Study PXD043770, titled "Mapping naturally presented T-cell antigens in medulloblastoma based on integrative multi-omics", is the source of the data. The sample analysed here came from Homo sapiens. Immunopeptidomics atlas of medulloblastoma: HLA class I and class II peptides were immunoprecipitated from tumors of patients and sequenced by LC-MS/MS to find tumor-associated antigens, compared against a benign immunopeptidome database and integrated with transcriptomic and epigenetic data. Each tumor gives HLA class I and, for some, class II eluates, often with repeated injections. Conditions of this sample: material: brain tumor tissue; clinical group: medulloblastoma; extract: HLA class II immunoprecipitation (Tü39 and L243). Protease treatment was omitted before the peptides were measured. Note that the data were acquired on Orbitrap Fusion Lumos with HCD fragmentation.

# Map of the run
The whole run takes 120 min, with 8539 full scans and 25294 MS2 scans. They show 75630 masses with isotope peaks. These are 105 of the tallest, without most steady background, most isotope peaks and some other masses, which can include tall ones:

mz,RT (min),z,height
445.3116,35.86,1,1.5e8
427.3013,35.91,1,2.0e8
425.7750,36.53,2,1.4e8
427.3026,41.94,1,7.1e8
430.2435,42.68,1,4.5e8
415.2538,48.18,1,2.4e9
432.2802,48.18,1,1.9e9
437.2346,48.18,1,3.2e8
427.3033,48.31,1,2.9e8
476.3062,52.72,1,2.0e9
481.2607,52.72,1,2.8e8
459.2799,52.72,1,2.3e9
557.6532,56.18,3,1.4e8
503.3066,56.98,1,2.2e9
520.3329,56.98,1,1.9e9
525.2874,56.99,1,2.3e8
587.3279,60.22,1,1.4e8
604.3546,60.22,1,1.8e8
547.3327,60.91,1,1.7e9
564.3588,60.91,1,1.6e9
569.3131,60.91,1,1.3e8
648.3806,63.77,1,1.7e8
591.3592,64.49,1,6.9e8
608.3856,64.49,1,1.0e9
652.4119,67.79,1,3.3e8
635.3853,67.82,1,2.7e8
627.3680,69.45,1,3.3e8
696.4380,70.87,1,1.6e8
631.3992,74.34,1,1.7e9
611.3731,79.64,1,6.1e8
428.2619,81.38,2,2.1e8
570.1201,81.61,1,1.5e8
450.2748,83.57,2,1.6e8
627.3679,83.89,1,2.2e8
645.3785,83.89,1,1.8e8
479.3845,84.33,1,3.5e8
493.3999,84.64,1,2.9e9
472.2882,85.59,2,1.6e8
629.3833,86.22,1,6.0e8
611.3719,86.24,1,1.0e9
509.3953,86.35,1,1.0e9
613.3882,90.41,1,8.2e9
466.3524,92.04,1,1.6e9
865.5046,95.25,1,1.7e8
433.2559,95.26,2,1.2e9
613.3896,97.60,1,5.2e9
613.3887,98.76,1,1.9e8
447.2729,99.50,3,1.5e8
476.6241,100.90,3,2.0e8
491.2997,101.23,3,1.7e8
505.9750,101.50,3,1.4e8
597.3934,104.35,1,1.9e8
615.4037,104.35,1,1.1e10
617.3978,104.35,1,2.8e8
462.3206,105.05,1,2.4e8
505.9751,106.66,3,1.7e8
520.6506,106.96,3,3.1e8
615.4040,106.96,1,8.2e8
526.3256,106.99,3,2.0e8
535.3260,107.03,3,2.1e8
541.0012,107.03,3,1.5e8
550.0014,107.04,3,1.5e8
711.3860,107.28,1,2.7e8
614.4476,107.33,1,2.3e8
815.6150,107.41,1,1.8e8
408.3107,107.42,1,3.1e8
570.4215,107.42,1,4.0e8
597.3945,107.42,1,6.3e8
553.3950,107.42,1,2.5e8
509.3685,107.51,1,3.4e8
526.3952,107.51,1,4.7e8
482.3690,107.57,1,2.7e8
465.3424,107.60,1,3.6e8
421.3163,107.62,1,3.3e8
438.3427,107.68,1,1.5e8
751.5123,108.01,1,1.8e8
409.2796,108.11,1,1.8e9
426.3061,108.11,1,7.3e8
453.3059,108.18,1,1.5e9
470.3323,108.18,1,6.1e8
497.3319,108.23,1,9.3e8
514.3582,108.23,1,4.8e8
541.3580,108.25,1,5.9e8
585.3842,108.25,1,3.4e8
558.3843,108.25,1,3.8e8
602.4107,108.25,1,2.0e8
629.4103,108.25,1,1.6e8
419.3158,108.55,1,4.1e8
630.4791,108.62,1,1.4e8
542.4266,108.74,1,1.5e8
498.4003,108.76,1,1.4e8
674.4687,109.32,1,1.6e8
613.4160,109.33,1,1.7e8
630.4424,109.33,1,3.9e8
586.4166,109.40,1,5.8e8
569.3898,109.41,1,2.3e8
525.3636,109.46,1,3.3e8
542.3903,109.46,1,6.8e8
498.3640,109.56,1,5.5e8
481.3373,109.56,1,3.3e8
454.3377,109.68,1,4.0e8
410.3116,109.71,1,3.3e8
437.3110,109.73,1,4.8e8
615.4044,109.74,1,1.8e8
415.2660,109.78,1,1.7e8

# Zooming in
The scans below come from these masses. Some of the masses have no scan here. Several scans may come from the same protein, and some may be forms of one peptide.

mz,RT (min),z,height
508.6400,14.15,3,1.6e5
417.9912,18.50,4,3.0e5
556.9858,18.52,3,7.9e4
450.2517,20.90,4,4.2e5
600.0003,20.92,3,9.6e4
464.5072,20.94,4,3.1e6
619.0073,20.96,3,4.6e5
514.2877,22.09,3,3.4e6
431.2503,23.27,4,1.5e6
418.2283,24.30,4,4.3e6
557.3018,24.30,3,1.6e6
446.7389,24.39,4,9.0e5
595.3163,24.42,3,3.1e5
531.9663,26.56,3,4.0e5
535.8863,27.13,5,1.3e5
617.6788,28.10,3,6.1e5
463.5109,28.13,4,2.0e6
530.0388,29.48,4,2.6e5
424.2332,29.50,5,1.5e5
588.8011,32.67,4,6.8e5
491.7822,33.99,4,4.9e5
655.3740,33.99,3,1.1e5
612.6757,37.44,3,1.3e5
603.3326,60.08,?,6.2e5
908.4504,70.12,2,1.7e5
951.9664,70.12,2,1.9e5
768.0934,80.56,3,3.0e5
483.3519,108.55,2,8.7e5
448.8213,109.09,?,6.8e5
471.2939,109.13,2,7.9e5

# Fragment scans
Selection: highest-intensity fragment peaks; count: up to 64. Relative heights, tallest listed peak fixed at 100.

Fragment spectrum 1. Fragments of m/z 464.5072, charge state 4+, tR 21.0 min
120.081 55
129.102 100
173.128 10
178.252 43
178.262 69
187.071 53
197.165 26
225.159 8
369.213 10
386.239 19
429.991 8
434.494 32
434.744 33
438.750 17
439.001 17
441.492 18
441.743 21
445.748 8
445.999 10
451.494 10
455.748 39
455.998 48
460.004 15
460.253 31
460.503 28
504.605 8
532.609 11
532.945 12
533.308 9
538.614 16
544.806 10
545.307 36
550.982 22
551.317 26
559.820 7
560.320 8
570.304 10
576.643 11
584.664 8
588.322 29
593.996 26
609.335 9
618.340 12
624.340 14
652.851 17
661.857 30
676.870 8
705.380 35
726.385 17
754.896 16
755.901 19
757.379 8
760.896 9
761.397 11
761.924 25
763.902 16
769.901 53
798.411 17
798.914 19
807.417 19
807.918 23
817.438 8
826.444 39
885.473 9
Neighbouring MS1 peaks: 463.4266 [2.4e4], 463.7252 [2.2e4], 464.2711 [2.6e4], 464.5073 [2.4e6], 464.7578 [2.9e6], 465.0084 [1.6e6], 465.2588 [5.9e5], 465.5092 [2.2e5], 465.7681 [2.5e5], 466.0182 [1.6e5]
Matches:
#1 KLSGFSFKKNKKEAGEG 0.99
From: Myristoylated alanine-rich C-kinase substrate (MARCKS, P29966)
Peak labels: immonium F = 120.08, y2-H2O = 187.07, b2-NH3 = 225.16, b4-NH3 = 369.21, b4 = 386.24, prec-H2O^4+ = 460.00, prec-NH3^4+ = 460.25, prec-NH3^4+ M+1 = 460.50, b5 = 533.31, y15^3+ = 538.61, y10^2+ = 544.81, b15^3+ = 550.98, b15^3+ M+1 = 551.32, b10-H2O^2+ = 560.32, b16^3+ = 594.00, y11-H2O^2+ = 609.34, y11^2+ = 618.34, y12-H2O^2+ = 652.85, y12^2+ = 661.86, y13-H2O^2+ = 726.39, y14-H2O^2+ = 754.90, y14^2+ = 763.90, y15-H2O^2+ = 798.41, y15-H2O^2+ M+1 = 798.91, y15^2+ = 807.42, y15^2+ M+1 = 807.92

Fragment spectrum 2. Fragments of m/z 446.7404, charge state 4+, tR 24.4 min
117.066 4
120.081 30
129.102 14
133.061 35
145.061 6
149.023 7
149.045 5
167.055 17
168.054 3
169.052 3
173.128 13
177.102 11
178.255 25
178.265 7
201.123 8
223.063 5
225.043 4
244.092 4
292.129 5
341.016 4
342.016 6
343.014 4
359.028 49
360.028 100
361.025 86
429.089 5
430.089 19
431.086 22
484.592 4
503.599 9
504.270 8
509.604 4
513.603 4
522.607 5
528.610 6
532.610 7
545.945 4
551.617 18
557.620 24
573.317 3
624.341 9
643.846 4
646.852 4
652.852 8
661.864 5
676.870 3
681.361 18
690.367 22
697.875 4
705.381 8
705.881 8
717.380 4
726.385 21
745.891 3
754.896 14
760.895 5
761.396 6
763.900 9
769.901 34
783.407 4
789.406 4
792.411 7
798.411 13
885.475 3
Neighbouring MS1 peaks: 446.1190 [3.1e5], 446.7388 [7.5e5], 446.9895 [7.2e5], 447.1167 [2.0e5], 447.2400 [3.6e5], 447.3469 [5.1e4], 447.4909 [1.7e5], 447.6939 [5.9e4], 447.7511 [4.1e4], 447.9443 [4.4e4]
Matches:
#1 LSGFSFKKNKKEAGEGG 0.90
From: Myristoylated alanine-rich C-kinase substrate (MARCKS, P29966)
Peak labels: immonium F = 120.08, y2 = 133.06, a2 = 173.13, b2 = 201.12, y3-H2O = 244.09, int(SGF) = 292.13, y14^3+ = 509.60, y15^3+ = 528.61, y16^3+ = 557.62, y11^2+ = 573.32, y12^2+ = 646.85, y13-H2O^2+ = 681.36, y13^2+ = 690.37, y14-H2O^2+ = 754.90, y14^2+ = 763.90, y15-H2O^2+ = 783.41, y15^2+ = 792.41

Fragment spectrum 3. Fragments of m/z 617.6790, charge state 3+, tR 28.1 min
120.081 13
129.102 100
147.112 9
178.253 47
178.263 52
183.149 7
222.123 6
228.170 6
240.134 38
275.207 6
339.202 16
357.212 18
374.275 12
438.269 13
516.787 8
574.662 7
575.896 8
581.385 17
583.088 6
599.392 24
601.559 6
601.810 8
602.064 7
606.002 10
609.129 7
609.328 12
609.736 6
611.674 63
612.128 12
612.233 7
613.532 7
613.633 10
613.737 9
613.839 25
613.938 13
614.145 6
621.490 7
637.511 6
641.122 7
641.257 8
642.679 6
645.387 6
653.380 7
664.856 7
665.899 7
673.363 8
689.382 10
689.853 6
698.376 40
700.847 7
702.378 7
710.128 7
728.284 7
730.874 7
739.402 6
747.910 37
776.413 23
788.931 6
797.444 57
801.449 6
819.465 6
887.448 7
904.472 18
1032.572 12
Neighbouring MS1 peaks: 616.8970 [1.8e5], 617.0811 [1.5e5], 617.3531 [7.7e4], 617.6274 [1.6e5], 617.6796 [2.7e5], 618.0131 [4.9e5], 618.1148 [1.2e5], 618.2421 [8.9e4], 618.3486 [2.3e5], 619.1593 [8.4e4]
Matches:
#1 EKVVYTVKQSAEDVKK 0.99
From: Laminin subunit beta-1 (LAMB1, P07942)
Peak labels: y1-H2O = 129.10, y1 = 147.11, int(KV) = 228.17, b2-H2O = 240.13, y2 = 275.21, b3-H2O = 339.20, b3 = 357.21, y3 = 374.28, b4-H2O = 438.27, y9^2+ = 516.79, y15^3+ = 574.66, prec-H2O^3+ = 611.67, y6 = 689.38, y12^2+ = 698.38, b6-H2O = 702.38, y13-NH3^2+ = 739.40, y13^2+ = 747.91, y7 = 776.41, y14-NH3^2+ = 788.93, y14^2+ = 797.44, b7-H2O = 801.45, b7 = 819.47, y8-NH3 = 887.45, y8 = 904.47, y9 = 1032.57

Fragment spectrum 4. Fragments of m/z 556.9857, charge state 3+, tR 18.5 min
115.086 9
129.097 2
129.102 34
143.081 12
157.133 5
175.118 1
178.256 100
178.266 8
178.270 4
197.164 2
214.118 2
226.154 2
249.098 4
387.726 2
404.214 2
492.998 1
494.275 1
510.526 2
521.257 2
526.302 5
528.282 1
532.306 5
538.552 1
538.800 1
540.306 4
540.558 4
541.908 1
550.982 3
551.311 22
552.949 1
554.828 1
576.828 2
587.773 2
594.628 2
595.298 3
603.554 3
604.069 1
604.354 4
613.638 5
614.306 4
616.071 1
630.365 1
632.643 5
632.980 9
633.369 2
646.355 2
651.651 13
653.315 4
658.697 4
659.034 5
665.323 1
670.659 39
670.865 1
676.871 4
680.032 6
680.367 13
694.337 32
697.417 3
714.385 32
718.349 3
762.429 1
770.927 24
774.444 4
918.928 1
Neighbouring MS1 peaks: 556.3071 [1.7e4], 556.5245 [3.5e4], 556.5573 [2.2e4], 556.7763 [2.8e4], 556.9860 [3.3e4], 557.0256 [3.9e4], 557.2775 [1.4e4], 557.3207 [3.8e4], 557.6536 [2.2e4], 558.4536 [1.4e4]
Matches:
#1 KLSGFSFKKNKKEAG 0.99
From: Myristoylated alanine-rich C-kinase substrate (MARCKS, P29966)
Peak labels: y7^2+ = 387.73, y4 = 404.21, y5 = 532.31, prec-H2O^3+ = 550.98, prec-NH3^3+ = 551.31, b11^2+ = 633.37, y6 = 646.36, y12^2+ = 670.87, b12^2+ = 697.42, y13^2+ = 714.39, y14^2+ = 770.93, y7 = 774.44

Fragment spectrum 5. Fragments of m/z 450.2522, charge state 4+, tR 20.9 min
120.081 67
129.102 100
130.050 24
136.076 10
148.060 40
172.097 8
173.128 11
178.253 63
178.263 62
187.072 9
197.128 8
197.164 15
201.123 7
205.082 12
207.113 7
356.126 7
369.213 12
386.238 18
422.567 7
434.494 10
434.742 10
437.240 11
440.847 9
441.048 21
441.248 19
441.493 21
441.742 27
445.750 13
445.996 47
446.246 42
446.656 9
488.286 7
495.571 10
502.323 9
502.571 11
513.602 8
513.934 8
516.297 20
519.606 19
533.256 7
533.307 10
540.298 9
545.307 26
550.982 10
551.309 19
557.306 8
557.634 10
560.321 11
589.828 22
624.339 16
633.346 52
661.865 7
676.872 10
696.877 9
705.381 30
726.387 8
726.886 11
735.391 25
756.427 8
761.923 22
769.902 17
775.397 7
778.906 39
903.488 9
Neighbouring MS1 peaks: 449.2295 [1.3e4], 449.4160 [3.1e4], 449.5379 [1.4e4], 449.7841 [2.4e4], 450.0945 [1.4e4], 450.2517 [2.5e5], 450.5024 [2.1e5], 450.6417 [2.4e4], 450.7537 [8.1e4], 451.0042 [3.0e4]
Compared with scan 1, the neutral mass is about 57.02 Da lighter. Recurring here: scan 1's b4, b5 and b15^3+. Moved by the same mass, divided by the ion's charge: that scan's y10^2+ to 516.30 (y9^2+ here), y11^2+ to 589.83 (y10^2+ here), y12^2+ to 633.35 (y11^2+ here), y14^2+ to 735.39 (y13^2+ here), y15^2+ to 778.91 (y14^2+ here).
Matches:
#1 KLSGFSFKKNKKEAGE 0.99
From: Myristoylated alanine-rich C-kinase substrate (MARCKS, P29966)
Peak labels: immonium F = 120.08, y1-H2O = 130.05, y1 = 148.06, int(LS-CO) = 173.13, y2-H2O = 187.07, int(LS) = 201.12, y2 = 205.08, b4-NH3 = 369.21, b4 = 386.24, y11^3+ = 422.57, prec-H2O^4+ = 445.75, prec-NH3^4+ = 446.00, prec-NH3^4+ M+1 = 446.25, y9^2+ = 516.30, y14^3+ = 519.61, y5 = 533.26, b5 = 533.31, b15^3+ = 550.98, y15^3+ = 557.31, b10-H2O^2+ = 560.32, y10^2+ = 589.83, y11-H2O^2+ = 624.34, y11^2+ = 633.35, y13-H2O^2+ = 726.39, y13-H2O^2+ M+1 = 726.89, y13^2+ = 735.39, y14-H2O^2+ = 769.90, y7 = 775.40, y14^2+ = 778.91, y8 = 903.49

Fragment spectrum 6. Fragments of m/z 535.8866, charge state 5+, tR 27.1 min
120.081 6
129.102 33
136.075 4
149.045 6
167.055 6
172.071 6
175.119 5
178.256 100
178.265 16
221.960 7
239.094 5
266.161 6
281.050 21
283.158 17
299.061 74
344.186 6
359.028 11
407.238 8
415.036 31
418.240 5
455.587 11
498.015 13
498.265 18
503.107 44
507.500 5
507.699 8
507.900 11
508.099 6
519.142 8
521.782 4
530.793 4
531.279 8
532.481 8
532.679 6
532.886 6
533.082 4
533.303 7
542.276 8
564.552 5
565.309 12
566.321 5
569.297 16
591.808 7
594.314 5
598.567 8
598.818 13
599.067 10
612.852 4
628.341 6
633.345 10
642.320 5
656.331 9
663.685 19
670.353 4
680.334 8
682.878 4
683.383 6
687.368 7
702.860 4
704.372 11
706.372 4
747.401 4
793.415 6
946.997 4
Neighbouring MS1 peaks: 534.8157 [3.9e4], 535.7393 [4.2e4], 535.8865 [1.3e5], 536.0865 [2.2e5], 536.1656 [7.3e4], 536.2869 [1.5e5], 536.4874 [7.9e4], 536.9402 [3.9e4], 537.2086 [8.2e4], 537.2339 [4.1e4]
Matches:
#1 GNIHHKPGGGQVEVKSEKLDFKDR 0.99
From: Microtubule-associated protein tau (MAPT, P10636)
Peak labels: immonium F = 120.08, b2 = 172.07, y1 = 175.12, y4^2+ = 283.16, b6^2+ = 344.19, y3 = 418.24, y11^3+ = 455.59, prec-NH3^5+ = 532.48, prec-NH3^5+ M+1 = 532.68, b11^2+ = 542.28, y4 = 565.31, y9^2+ = 569.30, b12^2+ = 591.81, y10^2+ = 633.35, b13^2+ = 656.33, y18^3+ = 663.69, y5 = 680.33, y11^2+ = 682.88, y11^2+ M+1 = 683.38, b6 = 687.37, b20^3+ = 704.37, y12^2+ = 747.40, y6 = 793.42

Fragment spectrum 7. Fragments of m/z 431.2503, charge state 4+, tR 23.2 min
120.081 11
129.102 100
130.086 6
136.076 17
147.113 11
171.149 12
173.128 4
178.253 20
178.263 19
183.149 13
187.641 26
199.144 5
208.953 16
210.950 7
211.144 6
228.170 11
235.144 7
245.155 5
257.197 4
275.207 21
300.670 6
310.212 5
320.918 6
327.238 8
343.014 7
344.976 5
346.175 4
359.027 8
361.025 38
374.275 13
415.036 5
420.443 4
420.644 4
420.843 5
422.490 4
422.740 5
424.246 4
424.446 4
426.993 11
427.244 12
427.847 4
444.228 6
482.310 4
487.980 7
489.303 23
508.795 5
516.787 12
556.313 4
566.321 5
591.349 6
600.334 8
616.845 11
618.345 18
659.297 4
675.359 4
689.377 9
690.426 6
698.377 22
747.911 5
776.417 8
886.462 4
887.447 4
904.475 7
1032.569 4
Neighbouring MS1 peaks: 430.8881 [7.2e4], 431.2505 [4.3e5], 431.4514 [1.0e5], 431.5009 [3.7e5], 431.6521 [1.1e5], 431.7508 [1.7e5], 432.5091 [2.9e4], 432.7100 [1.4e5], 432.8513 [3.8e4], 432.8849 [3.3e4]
Compared with scan 3, the neutral mass is about 129.04 Da lighter. The peaks in common include that scan's y3, y6, y7, y8, y9, y9^2+, y12^2+ and y13^2+. Moved by the same mass: scan 3's b3 to 228.17 (b2 here).
Matches:
#1 KVVYTVKQSAEDVKK 0.99
From: Laminin subunit beta-1 (LAMB1, P07942)
Peak labels: y1-H2O = 129.10, y1-NH3 = 130.09, immonium Y = 136.08, y1 = 147.11, int(VV-CO) = 171.15, y3^2+ = 187.64, int(VV) = 199.14, b2-NH3 = 211.14, b2 = 228.17, y4^2+ = 245.16, y2-H2O = 257.20, y2 = 275.21, y5-H2O^2+ = 300.67, b3-NH3 = 310.21, b3 = 327.24, y3 = 374.28, prec-NH3^4+ = 426.99, prec-NH3^4+ M+1 = 427.24, y8-NH3^2+ = 444.23, y4 = 489.30, b9-NH3^2+ = 508.80, y9^2+ = 516.79, y10^2+ = 566.32, b5 = 591.35, y5-H2O = 600.33, y11^2+ = 616.85, y5 = 618.35, y6 = 689.38, y12^2+ = 698.38, y13^2+ = 747.91, y7 = 776.42, y8-H2O = 886.46, y8-NH3 = 887.45, y8 = 904.48, y9 = 1032.57

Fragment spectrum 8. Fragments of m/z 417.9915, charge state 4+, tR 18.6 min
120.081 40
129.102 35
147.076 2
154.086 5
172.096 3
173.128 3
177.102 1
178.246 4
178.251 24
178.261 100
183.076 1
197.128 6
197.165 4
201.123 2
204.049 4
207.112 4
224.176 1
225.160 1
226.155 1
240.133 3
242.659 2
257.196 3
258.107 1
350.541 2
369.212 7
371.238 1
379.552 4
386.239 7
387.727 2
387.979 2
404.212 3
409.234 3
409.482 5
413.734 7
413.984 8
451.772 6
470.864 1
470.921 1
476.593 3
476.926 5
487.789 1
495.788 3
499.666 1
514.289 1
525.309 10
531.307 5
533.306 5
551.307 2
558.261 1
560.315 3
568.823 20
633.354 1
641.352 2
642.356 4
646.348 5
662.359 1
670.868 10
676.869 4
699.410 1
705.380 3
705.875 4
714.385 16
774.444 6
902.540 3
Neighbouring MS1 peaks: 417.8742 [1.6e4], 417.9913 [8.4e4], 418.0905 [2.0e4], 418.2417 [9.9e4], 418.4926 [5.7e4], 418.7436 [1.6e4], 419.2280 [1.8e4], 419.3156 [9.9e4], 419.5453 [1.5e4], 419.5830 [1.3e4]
The same neutral mass as scan 4, in a different charge state and at about the same time. Recurring here: that scan's y4, y6, y7, y7^2+, y12^2+ and y13^2+.
Matches:
#1 KLSGFSFKKNKKEAG 0.99
From: Myristoylated alanine-rich C-kinase substrate (MARCKS, P29966)
Peak labels: immonium F = 120.08, y2 = 147.08, int(LS-CO) = 173.13, int(LS) = 201.12, b2-H2O = 224.18, b2-NH3 = 225.16, int(KK) = 257.20, y3-H2O = 258.11, y9^3+ = 350.54, b4-NH3 = 369.21, int(KKN) = 371.24, y10^3+ = 379.55, b4 = 386.24, y7^2+ = 387.73, y4 = 404.21, prec-NH3^4+ = 413.73, prec-NH3^4+ M+1 = 413.98, y8^2+ = 451.77, y13^3+ = 476.59, y14^3+ = 514.29, y9^2+ = 525.31, b5 = 533.31, b10-H2O^2+ = 560.32, y10^2+ = 568.82, y11-H2O^2+ = 633.35, y11^2+ = 642.36, y6 = 646.35, y12-NH3^2+ = 662.36, y12^2+ = 670.87, y13-H2O^2+ = 705.38, y13-NH3^2+ = 705.88, y13^2+ = 714.39, y7 = 774.44, y8 = 902.54

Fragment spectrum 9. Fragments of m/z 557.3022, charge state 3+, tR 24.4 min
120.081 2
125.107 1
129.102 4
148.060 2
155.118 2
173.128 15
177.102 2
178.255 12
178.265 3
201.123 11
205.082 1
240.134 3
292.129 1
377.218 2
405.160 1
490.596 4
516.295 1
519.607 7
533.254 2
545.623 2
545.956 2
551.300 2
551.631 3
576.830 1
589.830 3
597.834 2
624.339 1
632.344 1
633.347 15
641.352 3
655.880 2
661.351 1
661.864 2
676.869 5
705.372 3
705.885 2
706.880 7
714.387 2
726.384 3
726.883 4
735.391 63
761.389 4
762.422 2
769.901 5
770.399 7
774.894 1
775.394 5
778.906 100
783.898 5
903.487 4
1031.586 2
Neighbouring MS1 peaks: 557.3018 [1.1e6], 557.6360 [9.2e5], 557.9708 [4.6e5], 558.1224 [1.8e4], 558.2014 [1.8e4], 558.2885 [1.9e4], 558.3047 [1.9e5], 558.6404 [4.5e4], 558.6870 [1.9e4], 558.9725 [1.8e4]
Relative to scan 2, this peptide measures about 114.05 Da lighter. Shared peaks include that scan's b2. Moved by the same mass, divided by the ion's charge: scan 2's y11^2+ to 516.30 (y9^2+ here), y12^2+ to 589.83 (y10^2+ here), y13^2+ to 633.35 (y11^2+ here), y14^2+ to 706.88 (y12^2+ here), y15^2+ to 735.39 (y13^2+ here).
Matches:
#1 LSGFSFKKNKKEAGE 0.99
From: Myristoylated alanine-rich C-kinase substrate (MARCKS, P29966)
Peak labels: immonium F = 120.08, y1 = 148.06, a2 = 173.13, b2 = 201.12, y2 = 205.08, b3-H2O = 240.13, int(SGF) = 292.13, y4 = 405.16, y13^3+ = 490.60, y9^2+ = 516.30, y14^3+ = 519.61, y5 = 533.25, prec-H2O^3+ = 551.30, prec-NH3^3+ = 551.63, y10^2+ = 589.83, y11-H2O^2+ = 624.34, y11^2+ = 633.35, y6 = 661.35, y12^2+ = 706.88, y13-H2O^2+ = 726.38, y13-NH3^2+ = 726.88, y13^2+ = 735.39, y14-H2O^2+ = 769.90, y14-NH3^2+ = 770.40, y7 = 775.39, y14^2+ = 778.91, y8 = 903.49, y9 = 1031.59

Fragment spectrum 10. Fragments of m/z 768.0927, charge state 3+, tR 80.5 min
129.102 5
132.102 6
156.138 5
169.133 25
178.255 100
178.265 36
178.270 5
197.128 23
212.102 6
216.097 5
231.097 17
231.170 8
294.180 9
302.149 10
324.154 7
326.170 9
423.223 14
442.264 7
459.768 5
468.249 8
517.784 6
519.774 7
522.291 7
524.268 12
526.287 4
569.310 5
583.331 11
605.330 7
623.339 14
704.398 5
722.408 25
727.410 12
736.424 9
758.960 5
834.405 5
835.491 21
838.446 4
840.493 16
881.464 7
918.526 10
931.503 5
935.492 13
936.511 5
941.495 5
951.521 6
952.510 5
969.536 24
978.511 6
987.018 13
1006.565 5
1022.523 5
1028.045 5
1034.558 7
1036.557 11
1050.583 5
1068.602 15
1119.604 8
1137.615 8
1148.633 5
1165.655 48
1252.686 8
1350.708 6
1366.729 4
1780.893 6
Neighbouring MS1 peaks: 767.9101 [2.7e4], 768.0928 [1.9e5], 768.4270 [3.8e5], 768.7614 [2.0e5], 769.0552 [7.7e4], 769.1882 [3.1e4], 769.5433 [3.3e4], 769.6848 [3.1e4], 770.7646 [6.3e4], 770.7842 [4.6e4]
Matches:
#1 VPPEVTVLTNSPVELREPNVL 0.99
From: HLA class II histocompatibility antigen, DR alpha chain (HLA-DRA, P01903)
Peak labels: y1 = 132.10, a2 = 169.13, b2 = 197.13, int(PN) = 212.10, int(TN) = 216.10, y2 = 231.17, b3 = 294.18, int(PPE) = 324.15, int(PEV) = 326.17, b4 = 423.22, y4 = 442.26, b5 = 522.29, int(PPEVT) = 524.27, y9-NH3^2+ = 526.29, y10^2+ = 583.33, b6-H2O = 605.33, b6 = 623.34, b7-H2O = 704.40, b7 = 722.41, y6 = 727.41, b8 = 835.49, y7 = 840.49, b9-H2O = 918.53, y8-H2O = 951.52, y8-NH3 = 952.51, y8 = 969.54, b19-NH3^2+ = 1028.05, b19^2+ = 1036.56, b10 = 1050.58, y9 = 1068.60, b11-H2O = 1119.60, b11 = 1137.62, y10-NH3 = 1148.63, y10 = 1165.66, y11 = 1252.69, y12 = 1366.73

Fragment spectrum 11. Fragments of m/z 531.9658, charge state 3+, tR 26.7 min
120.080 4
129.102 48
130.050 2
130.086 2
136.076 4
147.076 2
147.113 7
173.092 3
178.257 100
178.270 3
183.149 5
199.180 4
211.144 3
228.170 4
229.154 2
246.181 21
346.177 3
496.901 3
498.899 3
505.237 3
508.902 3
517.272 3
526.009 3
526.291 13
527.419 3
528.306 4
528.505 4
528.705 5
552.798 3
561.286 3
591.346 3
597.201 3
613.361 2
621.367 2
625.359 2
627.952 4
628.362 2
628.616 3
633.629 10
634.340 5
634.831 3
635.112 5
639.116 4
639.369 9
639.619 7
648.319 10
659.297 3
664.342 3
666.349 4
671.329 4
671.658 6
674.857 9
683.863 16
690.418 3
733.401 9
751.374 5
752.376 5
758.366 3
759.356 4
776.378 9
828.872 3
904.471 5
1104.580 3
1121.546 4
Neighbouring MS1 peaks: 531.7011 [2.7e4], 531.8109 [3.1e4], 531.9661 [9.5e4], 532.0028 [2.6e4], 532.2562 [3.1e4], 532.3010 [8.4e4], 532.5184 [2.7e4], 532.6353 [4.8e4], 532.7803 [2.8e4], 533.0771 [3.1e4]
Compared with scan 7, this peptide measures about 128.10 Da lighter. Shared peaks include scan 7's b2, b5 and y1. Moved by the same mass: that scan's y3 to 246.18 (y2 here), y6 to 561.29 (y5 here), y7 to 648.32 (y6 here), y8 to 776.38 (y7 here), y9 to 904.47 (y8 here).
Matches:
#1 KVVYTVKQSAEDVK 0.99
From: Laminin subunit beta-1 (LAMB1, P07942)
Peak labels: y1-H2O = 129.10, y1-NH3 = 130.09, immonium Y = 136.08, y1 = 147.11, b2-NH3 = 211.14, b2 = 228.17, y2-NH3 = 229.15, y2 = 246.18, prec-NH3^3+ = 526.29, y10^2+ = 552.80, y5 = 561.29, b5 = 591.35, y6 = 648.32, b12-NH3^2+ = 666.35, b12^2+ = 674.86, y12^2+ = 683.86, b6 = 690.42, y13^2+ = 733.40, y7-H2O = 758.37, y7-NH3 = 759.36, y7 = 776.38, y8 = 904.47, y10 = 1104.58

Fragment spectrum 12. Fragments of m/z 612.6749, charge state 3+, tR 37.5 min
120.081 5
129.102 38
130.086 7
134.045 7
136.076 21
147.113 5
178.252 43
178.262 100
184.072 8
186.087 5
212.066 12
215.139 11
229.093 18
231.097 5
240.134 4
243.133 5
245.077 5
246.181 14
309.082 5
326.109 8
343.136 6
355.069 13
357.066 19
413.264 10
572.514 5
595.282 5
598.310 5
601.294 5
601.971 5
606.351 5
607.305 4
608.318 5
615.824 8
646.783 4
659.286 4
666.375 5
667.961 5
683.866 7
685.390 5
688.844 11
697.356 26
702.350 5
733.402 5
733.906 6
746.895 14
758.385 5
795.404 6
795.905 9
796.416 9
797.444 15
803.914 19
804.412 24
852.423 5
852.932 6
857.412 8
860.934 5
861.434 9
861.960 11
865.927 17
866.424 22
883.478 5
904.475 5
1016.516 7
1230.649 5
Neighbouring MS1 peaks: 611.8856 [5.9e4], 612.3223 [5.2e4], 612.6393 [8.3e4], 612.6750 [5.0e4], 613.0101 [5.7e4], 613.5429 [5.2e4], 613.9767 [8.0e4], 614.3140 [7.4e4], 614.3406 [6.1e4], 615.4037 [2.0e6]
Relative to scan 11, this peptide measures about 242.13 Da heavier. Recurring here: scan 11's y1, y2, y8, y12^2+ and y13^2+.
Matches:
#1 IEKVVYTVKQSAEDVK 0.90
From: Laminin subunit beta-1 (LAMB1, P07942)
Peak labels: y1-H2O = 129.10, y1-NH3 = 130.09, immonium Y = 136.08, y1 = 147.11, a2 = 215.14, b2 = 243.13, y2 = 246.18, y12^2+ = 683.87, y13^2+ = 733.40, y13^2+ M+1 = 733.91, y14^2+ = 797.44, y15^2+ = 861.96, y8 = 904.48

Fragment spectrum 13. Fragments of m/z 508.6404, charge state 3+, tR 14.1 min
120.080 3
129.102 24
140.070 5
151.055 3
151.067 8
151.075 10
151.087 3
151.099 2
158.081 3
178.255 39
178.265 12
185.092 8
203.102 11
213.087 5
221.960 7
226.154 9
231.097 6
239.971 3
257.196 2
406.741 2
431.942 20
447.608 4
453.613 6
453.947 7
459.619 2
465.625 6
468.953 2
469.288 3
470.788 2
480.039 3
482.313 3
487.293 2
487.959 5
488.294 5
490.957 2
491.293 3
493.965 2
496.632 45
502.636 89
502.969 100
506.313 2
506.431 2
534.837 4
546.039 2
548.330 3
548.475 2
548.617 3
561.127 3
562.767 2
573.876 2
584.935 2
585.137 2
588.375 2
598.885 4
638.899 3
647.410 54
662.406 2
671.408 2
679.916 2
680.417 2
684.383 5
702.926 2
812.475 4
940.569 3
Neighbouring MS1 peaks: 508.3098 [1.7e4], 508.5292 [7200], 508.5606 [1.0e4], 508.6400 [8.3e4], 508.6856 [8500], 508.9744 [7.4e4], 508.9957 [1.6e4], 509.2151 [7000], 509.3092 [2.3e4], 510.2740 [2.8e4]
Matches:
#1 ETPKKKKKRFSF 0.99
From: Myristoylated alanine-rich C-kinase substrate (MARCKS, P29966)
Peak labels: immonium F = 120.08, a2 = 203.10, b2-H2O = 213.09, int(PK) = 226.15, b2 = 231.10, int(KK) = 257.20, y6^2+ = 406.74, y10^3+ = 431.94, y11^3+ = 465.63, y7^2+ = 470.79, prec-H2O^3+ = 502.64, prec-H2O^3+ M+1 = 502.97, y8^2+ = 534.84, y9^2+ = 598.89, y10-NH3^2+ = 638.90, y10^2+ = 647.41, b11-NH3^2+ = 671.41, b11^2+ = 679.92, b11^2+ M+1 = 680.42, y5 = 684.38, y6 = 812.48, y7 = 940.57

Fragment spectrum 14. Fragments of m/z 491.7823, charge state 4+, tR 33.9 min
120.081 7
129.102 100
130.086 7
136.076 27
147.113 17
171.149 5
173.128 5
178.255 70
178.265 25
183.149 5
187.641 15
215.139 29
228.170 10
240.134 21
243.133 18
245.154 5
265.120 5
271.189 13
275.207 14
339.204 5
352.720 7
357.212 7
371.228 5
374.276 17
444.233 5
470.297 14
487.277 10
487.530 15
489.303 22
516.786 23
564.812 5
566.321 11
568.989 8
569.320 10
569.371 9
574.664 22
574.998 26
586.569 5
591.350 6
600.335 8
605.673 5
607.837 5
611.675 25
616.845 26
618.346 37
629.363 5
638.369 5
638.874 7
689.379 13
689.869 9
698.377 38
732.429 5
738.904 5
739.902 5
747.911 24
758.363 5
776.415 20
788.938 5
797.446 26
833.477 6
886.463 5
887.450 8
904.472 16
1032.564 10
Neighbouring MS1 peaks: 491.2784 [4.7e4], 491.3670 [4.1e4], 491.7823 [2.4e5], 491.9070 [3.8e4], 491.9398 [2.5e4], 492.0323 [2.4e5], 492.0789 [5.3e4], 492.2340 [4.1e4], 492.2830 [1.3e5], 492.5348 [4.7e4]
Against scan 3, this peptide measures about 113.08 Da heavier. Shared peaks include that scan's y7, y8, y9, y9^2+, y12^2+, y13^2+, y14^2+ and y15^3+. Moved by the same mass: scan 3's b3 to 470.30 (b4 here).
Matches:
#1 IEKVVYTVKQSAEDVKK 0.99
From: Laminin subunit beta-1 (LAMB1, P07942)
Peak labels: y1-H2O = 129.10, y1-NH3 = 130.09, immonium Y = 136.08, y1 = 147.11, y3^2+ = 187.64, a2 = 215.14, int(KV) = 228.17, b2 = 243.13, y4^2+ = 245.15, int(YT) = 265.12, y2 = 275.21, int(EKV-H2O) = 339.20, int(EKV) = 357.21, b3 = 371.23, y3 = 374.28, b4 = 470.30, prec-H2O^4+ = 487.28, prec-NH3^4+ = 487.53, y4 = 489.30, y9^2+ = 516.79, y10^2+ = 566.32, y15^3+ = 574.66, y15^3+ M+1 = 575.00, y5-H2O = 600.34, y11-H2O^2+ = 607.84, y11^2+ = 616.85, y5 = 618.35, b11-H2O^2+ = 629.36, b11^2+ = 638.37, b11^2+ M+1 = 638.87, y6 = 689.38, y12-NH3^2+ = 689.87, y12^2+ = 698.38, b6 = 732.43, y13-H2O^2+ = 738.90, y13^2+ = 747.91, y7 = 776.42, y14-NH3^2+ = 788.94, y14^2+ = 797.45, b7 = 833.48, y8-H2O = 886.46, y8-NH3 = 887.45, y8 = 904.47, y9 = 1032.56

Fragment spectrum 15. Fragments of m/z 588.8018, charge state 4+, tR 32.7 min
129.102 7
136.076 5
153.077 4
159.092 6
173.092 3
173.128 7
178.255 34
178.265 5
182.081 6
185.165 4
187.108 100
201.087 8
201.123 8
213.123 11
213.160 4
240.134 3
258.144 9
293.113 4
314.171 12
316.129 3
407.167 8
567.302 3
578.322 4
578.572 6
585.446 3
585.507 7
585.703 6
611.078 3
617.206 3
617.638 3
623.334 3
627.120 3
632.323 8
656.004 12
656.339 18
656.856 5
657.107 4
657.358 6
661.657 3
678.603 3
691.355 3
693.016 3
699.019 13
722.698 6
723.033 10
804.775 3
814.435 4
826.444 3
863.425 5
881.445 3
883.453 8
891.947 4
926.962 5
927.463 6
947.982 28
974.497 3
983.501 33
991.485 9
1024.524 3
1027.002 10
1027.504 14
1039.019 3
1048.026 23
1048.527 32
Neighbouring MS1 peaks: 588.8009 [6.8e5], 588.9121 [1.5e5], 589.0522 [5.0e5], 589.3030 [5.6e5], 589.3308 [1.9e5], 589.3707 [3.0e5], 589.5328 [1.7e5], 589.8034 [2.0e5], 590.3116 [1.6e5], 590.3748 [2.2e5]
Matches:
#1 LSGFSFKKNKKEAGEGGEAEAPA 0.90
From: Myristoylated alanine-rich C-kinase substrate (MARCKS, P29966)
Peak labels: int(EA-CO) = 173.09, a2 = 173.13, y2 = 187.11, int(EA) = 201.09, b2 = 201.12, b3-H2O = 240.13, b3 = 258.14, b18^3+ = 632.32, b19^3+ = 656.00, b19^3+ M+1 = 656.34, b20^3+ = 699.02, b21^3+ = 722.70, b21^3+ M+1 = 723.03, b15^2+ = 826.44, b18^2+ = 947.98, y19^2+ = 974.50, b19^2+ = 983.50, b20-H2O^2+ = 1039.02, b20^2+ = 1048.03, b20^2+ M+1 = 1048.53

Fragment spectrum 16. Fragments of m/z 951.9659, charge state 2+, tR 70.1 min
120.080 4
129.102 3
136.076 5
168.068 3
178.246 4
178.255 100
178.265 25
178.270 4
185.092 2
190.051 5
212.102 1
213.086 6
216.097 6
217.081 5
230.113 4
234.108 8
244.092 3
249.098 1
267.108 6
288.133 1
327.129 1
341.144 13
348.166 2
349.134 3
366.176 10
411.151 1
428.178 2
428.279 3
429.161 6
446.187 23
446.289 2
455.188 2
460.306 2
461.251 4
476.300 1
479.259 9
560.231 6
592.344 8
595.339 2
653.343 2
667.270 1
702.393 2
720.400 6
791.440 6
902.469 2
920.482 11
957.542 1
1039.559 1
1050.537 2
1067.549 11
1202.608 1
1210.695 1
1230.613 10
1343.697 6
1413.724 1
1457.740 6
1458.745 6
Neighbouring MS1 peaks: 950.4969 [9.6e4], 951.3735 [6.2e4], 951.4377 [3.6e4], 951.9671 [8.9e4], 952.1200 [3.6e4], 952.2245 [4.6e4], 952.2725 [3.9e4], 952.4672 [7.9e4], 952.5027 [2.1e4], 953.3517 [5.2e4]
Matches:
#1 EHVIIQAEFYLNPDQS 0.99
From: HLA class II histocompatibility antigen, DR alpha chain (HLA-DRA, P01903)
Peak labels: immonium F = 120.08, immonium Y = 136.08, int(PD-CO) = 185.09, int(NP) = 212.10, int(PD) = 213.09, y2-H2O = 216.10, y2-NH3 = 217.08, y2 = 234.11, int(DQ) = 244.09, b2-H2O = 249.10, b2 = 267.11, int(NPD) = 327.13, int(PDQ) = 341.14, b3-H2O = 348.17, y3 = 349.13, b3 = 366.18, y4-H2O = 428.18, y4-NH3 = 429.16, y4 = 446.19, int(NPDQ) = 455.19, b4-H2O = 461.25, b4 = 479.26, y5 = 560.23, b5 = 592.34, b6-H2O = 702.39, b6 = 720.40, b7 = 791.44, b8-H2O = 902.47, b8 = 920.48, a9 = 1039.56, b9 = 1067.55, b10 = 1230.61, b11 = 1343.70, b12 = 1457.74, b12 M+1 = 1458.75

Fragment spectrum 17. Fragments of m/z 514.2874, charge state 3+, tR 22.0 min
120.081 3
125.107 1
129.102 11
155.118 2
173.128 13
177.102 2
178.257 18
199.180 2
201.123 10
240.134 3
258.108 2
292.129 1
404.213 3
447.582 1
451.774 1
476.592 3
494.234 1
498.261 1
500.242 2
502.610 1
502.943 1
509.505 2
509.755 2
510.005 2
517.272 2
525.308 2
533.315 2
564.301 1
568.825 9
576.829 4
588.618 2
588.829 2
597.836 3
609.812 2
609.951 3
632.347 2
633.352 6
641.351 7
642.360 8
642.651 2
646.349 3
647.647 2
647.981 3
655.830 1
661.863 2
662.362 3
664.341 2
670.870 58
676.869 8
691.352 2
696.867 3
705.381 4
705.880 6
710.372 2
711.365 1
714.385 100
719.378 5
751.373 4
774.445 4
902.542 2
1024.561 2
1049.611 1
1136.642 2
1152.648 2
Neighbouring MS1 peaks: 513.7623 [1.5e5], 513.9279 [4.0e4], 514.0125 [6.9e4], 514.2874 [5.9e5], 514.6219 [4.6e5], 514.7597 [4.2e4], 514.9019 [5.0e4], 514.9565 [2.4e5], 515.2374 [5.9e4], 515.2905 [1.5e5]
Compared with scan 4, the neutral mass is about 128.09 Da lighter. The peaks in common include that scan's y4, y6, y7, y12^2+ and y13^2+.
Matches:
#1 LSGFSFKKNKKEAG 0.99
From: Myristoylated alanine-rich C-kinase substrate (MARCKS, P29966)
Peak labels: immonium F = 120.08, a2 = 173.13, b2 = 201.12, b3-H2O = 240.13, y3-H2O = 258.11, int(SGF) = 292.13, y4 = 404.21, y12^3+ = 447.58, y8^2+ = 451.77, y13^3+ = 476.59, y9^2+ = 525.31, y10^2+ = 568.83, y11-H2O^2+ = 633.35, y11^2+ = 642.36, y6 = 646.35, y12-H2O^2+ = 661.86, y12-NH3^2+ = 662.36, y12^2+ = 670.87, y13-H2O^2+ = 705.38, y13-H2O^2+ M+1 = 705.88, y13^2+ = 714.39, y7 = 774.45, y8 = 902.54, y9 = 1049.61, y10 = 1136.64

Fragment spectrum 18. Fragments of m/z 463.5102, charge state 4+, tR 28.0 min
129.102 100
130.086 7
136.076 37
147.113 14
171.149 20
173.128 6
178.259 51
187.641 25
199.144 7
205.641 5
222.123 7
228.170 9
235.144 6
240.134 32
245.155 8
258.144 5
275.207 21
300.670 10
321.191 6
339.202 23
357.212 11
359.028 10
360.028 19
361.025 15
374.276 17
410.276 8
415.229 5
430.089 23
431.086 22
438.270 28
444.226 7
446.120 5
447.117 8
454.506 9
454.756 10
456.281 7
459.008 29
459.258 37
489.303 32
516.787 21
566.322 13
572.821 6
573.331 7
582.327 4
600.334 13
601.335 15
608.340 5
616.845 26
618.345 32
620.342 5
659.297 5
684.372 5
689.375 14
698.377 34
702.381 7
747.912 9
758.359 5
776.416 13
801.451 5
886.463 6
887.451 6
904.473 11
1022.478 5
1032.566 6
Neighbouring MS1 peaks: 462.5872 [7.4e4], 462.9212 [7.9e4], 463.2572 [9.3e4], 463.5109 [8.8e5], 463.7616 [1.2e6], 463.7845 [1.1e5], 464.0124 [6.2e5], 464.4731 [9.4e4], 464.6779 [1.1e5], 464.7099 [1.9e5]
The same neutral mass as scan 3, at another charge and at about the same time. Recurring here: scan 3's y2, y3, y7, y8, y9, y9^2+, y12^2+ and y13^2+.
Matches:
#1 EKVVYTVKQSAEDVKK 0.99
From: Laminin subunit beta-1 (LAMB1, P07942)
Peak labels: y1-H2O = 129.10, y1-NH3 = 130.09, immonium Y = 136.08, y1 = 147.11, int(VV-CO) = 171.15, y3^2+ = 187.64, int(VV) = 199.14, int(KV) = 228.17, b2-H2O = 240.13, y4^2+ = 245.16, b2 = 258.14, y2 = 275.21, y5-H2O^2+ = 300.67, b3-H2O = 339.20, b3 = 357.21, y3 = 374.28, int(KQSA) = 415.23, b4-H2O = 438.27, y8-NH3^2+ = 444.23, b4 = 456.28, prec-H2O^4+ = 459.01, prec-NH3^4+ = 459.26, y4 = 489.30, y9^2+ = 516.79, y10^2+ = 566.32, b10-H2O^2+ = 572.82, y5-H2O = 600.33, b5-H2O = 601.34, b11-H2O^2+ = 608.34, y11^2+ = 616.85, y5 = 618.35, y12^2+ = 698.38, b6-H2O = 702.38, y13^2+ = 747.91, y7 = 776.42, b7-H2O = 801.45, y8-H2O = 886.46, y8-NH3 = 887.45, y8 = 904.47, y9 = 1032.57

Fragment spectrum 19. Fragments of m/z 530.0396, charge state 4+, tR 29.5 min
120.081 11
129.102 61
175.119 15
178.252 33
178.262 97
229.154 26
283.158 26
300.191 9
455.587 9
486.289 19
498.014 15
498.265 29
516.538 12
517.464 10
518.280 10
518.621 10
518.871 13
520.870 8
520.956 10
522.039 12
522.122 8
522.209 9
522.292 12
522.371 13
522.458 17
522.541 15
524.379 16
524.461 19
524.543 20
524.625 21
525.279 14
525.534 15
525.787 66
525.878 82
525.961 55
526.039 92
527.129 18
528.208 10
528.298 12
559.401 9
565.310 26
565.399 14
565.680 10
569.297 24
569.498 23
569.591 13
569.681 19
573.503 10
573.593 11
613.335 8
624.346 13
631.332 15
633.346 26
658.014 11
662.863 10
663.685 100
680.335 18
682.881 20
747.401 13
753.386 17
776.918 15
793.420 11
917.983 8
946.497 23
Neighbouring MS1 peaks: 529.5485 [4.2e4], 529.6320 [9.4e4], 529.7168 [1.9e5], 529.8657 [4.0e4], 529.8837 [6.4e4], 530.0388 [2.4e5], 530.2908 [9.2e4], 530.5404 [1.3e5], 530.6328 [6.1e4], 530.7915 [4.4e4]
Relative to scan 6, this peptide measures about 558.27 Da lighter. Shared peaks include scan 6's y5, y6, y9^2+, y10^2+, y11^2+, y11^3+, y12^2+ and y18^3+. Shifted by that mass, divided by the ion's charge: that scan's b20^3+ to 518.28 (b15^3+ here).
Matches:
#1 KPGGGQVEVKSEKLDFKDR 0.99
From: Microtubule-associated protein tau (MAPT, P10636)
Peak labels: immonium F = 120.08, y1 = 175.12, y4^2+ = 283.16, y11^3+ = 455.59, y18^4+ = 498.01, y18^4+ M+1 = 498.27, b15^3+ = 518.28, b6 = 525.28, prec-H2O^4+ = 525.53, y8^2+ = 525.79, y4 = 565.31, y9^2+ = 569.30, b7 = 624.35, y17^3+ = 631.33, y10^2+ = 633.35, b13^2+ = 662.86, y18^3+ = 663.69, y5 = 680.34, y11^2+ = 682.88, y12^2+ = 747.40, b8 = 753.39, b15^2+ = 776.92, y6 = 793.42, y16^2+ = 917.98, y17^2+ = 946.50

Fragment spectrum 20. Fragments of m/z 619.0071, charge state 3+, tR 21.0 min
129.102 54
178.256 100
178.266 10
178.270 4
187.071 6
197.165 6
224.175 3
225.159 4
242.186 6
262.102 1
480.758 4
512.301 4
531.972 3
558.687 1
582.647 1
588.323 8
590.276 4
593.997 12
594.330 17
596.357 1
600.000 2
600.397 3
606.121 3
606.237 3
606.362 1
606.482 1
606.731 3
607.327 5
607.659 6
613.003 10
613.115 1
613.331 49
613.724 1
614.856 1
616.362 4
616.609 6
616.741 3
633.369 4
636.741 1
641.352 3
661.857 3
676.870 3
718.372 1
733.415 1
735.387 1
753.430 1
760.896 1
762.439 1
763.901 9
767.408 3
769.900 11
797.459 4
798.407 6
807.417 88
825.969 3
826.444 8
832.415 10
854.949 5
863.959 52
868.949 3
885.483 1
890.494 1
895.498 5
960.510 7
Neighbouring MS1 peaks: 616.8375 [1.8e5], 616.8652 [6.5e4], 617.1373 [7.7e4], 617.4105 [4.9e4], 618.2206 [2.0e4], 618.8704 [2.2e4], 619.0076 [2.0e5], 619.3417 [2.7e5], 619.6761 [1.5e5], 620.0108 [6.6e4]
The same neutral mass as scan 1, at another charge and at about the same time. The peaks in common include scan 1's y12^2+, y14^2+ and y15^2+.
Matches:
#1 KLSGFSFKKNKKEAGEG 0.99
From: Myristoylated alanine-rich C-kinase substrate (MARCKS, P29966)
Peak labels: y2-H2O = 187.07, b2-H2O = 224.18, b2-NH3 = 225.16, b2 = 242.19, y3 = 262.10, y9^2+ = 480.76, b9^2+ = 512.30, y6 = 590.28, prec-H2O^3+ = 613.00, prec-NH3^3+ = 613.33, b11^2+ = 633.37, y12^2+ = 661.86, y7 = 718.37, y13^2+ = 735.39, b13-NH3^2+ = 753.43, y14^2+ = 763.90, b7 = 767.41, b14^2+ = 797.46, y15-H2O^2+ = 798.41, y15^2+ = 807.42, b15^2+ = 825.97, y8 = 832.42, y16-H2O^2+ = 854.95, y16^2+ = 863.96, b16^2+ = 890.49, b8 = 895.50, y9 = 960.51

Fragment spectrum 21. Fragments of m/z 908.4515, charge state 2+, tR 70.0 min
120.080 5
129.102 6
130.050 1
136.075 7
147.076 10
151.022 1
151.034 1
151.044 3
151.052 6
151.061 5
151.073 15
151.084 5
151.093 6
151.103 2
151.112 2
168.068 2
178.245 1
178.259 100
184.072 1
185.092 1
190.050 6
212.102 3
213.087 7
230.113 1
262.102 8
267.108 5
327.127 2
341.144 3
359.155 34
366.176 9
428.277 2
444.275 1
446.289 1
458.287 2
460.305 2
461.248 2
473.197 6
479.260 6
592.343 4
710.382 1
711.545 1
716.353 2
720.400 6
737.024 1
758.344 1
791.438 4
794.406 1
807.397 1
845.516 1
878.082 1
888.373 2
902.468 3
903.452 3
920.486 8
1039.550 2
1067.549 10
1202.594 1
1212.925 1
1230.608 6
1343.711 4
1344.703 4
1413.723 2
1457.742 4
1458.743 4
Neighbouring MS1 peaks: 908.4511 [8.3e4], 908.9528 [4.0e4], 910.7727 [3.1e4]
Against scan 16, the neutral mass is about 87.03 Da lighter. Shared peaks include that scan's b4, b5, b6, b7, b8, b9, b10 and b12. Shifted by that mass: that scan's y2 to 147.08 (y1 here), y3 to 262.10 (y2 here), y4 to 359.16 (y3 here), y5 to 473.20 (y4 here).
Matches:
#1 EHVIIQAEFYLNPDQ 0.98
From: HLA class II histocompatibility antigen, DR alpha chain (HLA-DRA, P01903)
Peak labels: immonium F = 120.08, y1-NH3 = 130.05, immonium Y = 136.08, y1 = 147.08, int(PD-CO) = 185.09, int(NP) = 212.10, int(PD) = 213.09, y2 = 262.10, b2 = 267.11, int(NPD) = 327.13, y3-H2O = 341.14, y3 = 359.16, b3 = 366.18, b4-H2O = 461.25, y4 = 473.20, b4 = 479.26, b5 = 592.34, b6 = 720.40, b7 = 791.44, b8-H2O = 902.47, b8-NH3 = 903.45, b8 = 920.49, a9 = 1039.55, b9 = 1067.55, b10 = 1230.61, b12 = 1457.74, b12 M+1 = 1458.74

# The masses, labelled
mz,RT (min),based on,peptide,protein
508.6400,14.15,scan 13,ETPKKKKKRFSF,MARCKS
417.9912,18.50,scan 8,KLSGFSFKKNKKEAG,MARCKS
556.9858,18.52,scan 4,KLSGFSFKKNKKEAG,MARCKS
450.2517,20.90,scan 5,KLSGFSFKKNKKEAGE,MARCKS
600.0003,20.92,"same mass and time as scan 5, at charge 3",KLSGFSFKKNKKEAGE,MARCKS
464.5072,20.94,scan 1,KLSGFSFKKNKKEAGEG,MARCKS
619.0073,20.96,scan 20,KLSGFSFKKNKKEAGEG,MARCKS
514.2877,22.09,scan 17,LSGFSFKKNKKEAG,MARCKS
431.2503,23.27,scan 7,KVVYTVKQSAEDVKK,LAMB1
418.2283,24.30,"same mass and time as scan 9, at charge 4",LSGFSFKKNKKEAGE,MARCKS
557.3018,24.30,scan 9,LSGFSFKKNKKEAGE,MARCKS
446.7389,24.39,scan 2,LSGFSFKKNKKEAGEGG,MARCKS
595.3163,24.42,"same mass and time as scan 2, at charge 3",LSGFSFKKNKKEAGEGG,MARCKS
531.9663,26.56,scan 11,KVVYTVKQSAEDVK,LAMB1
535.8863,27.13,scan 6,GNIHHKPGGGQVEVKSEKLDFKDR,MAPT
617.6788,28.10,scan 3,EKVVYTVKQSAEDVKK,LAMB1
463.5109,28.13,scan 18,EKVVYTVKQSAEDVKK,LAMB1
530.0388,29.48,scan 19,KPGGGQVEVKSEKLDFKDR,MAPT
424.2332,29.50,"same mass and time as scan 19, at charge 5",KPGGGQVEVKSEKLDFKDR,MAPT
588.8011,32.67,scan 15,LSGFSFKKNKKEAGEGGEAEAPA,MARCKS
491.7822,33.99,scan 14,IEKVVYTVKQSAEDVKK,LAMB1
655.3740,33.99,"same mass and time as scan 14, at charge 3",IEKVVYTVKQSAEDVKK,LAMB1
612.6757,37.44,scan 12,IEKVVYTVKQSAEDVK,LAMB1
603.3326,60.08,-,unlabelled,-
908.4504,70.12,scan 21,EHVIIQAEFYLNPDQ,HLA-DRA
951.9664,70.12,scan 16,EHVIIQAEFYLNPDQS,HLA-DRA
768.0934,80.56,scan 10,VPPEVTVLTNSPVELREPNVL,HLA-DRA
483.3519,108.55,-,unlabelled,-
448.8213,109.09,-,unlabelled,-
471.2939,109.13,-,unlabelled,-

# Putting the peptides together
- Scans 1, 2, 4, 5, 8, 9, 13, 15, 17 and 20: 8 peptides of Myristoylated alanine-rich C-kinase substrate (MARCKS, P29966). These scans cover residues 149-160 and 165-188 of its 332 residues.
- Scans 3, 7, 11, 12, 14 and 18: 5 peptides of Laminin subunit beta-1 (LAMB1, P07942). These scans cover residues 1672-1688 of its 1786 residues.
- Scans 6 and 19: 2 peptides of Microtubule-associated protein tau (MAPT, P10636). These scans cover residues 643-666 of its 758 residues.
- Scans 10, 16 and 21: 3 peptides of HLA class II histocompatibility antigen, DR alpha chain (HLA-DRA, P01903). These scans cover residues 29-44 and 110-130 of its 254 residues.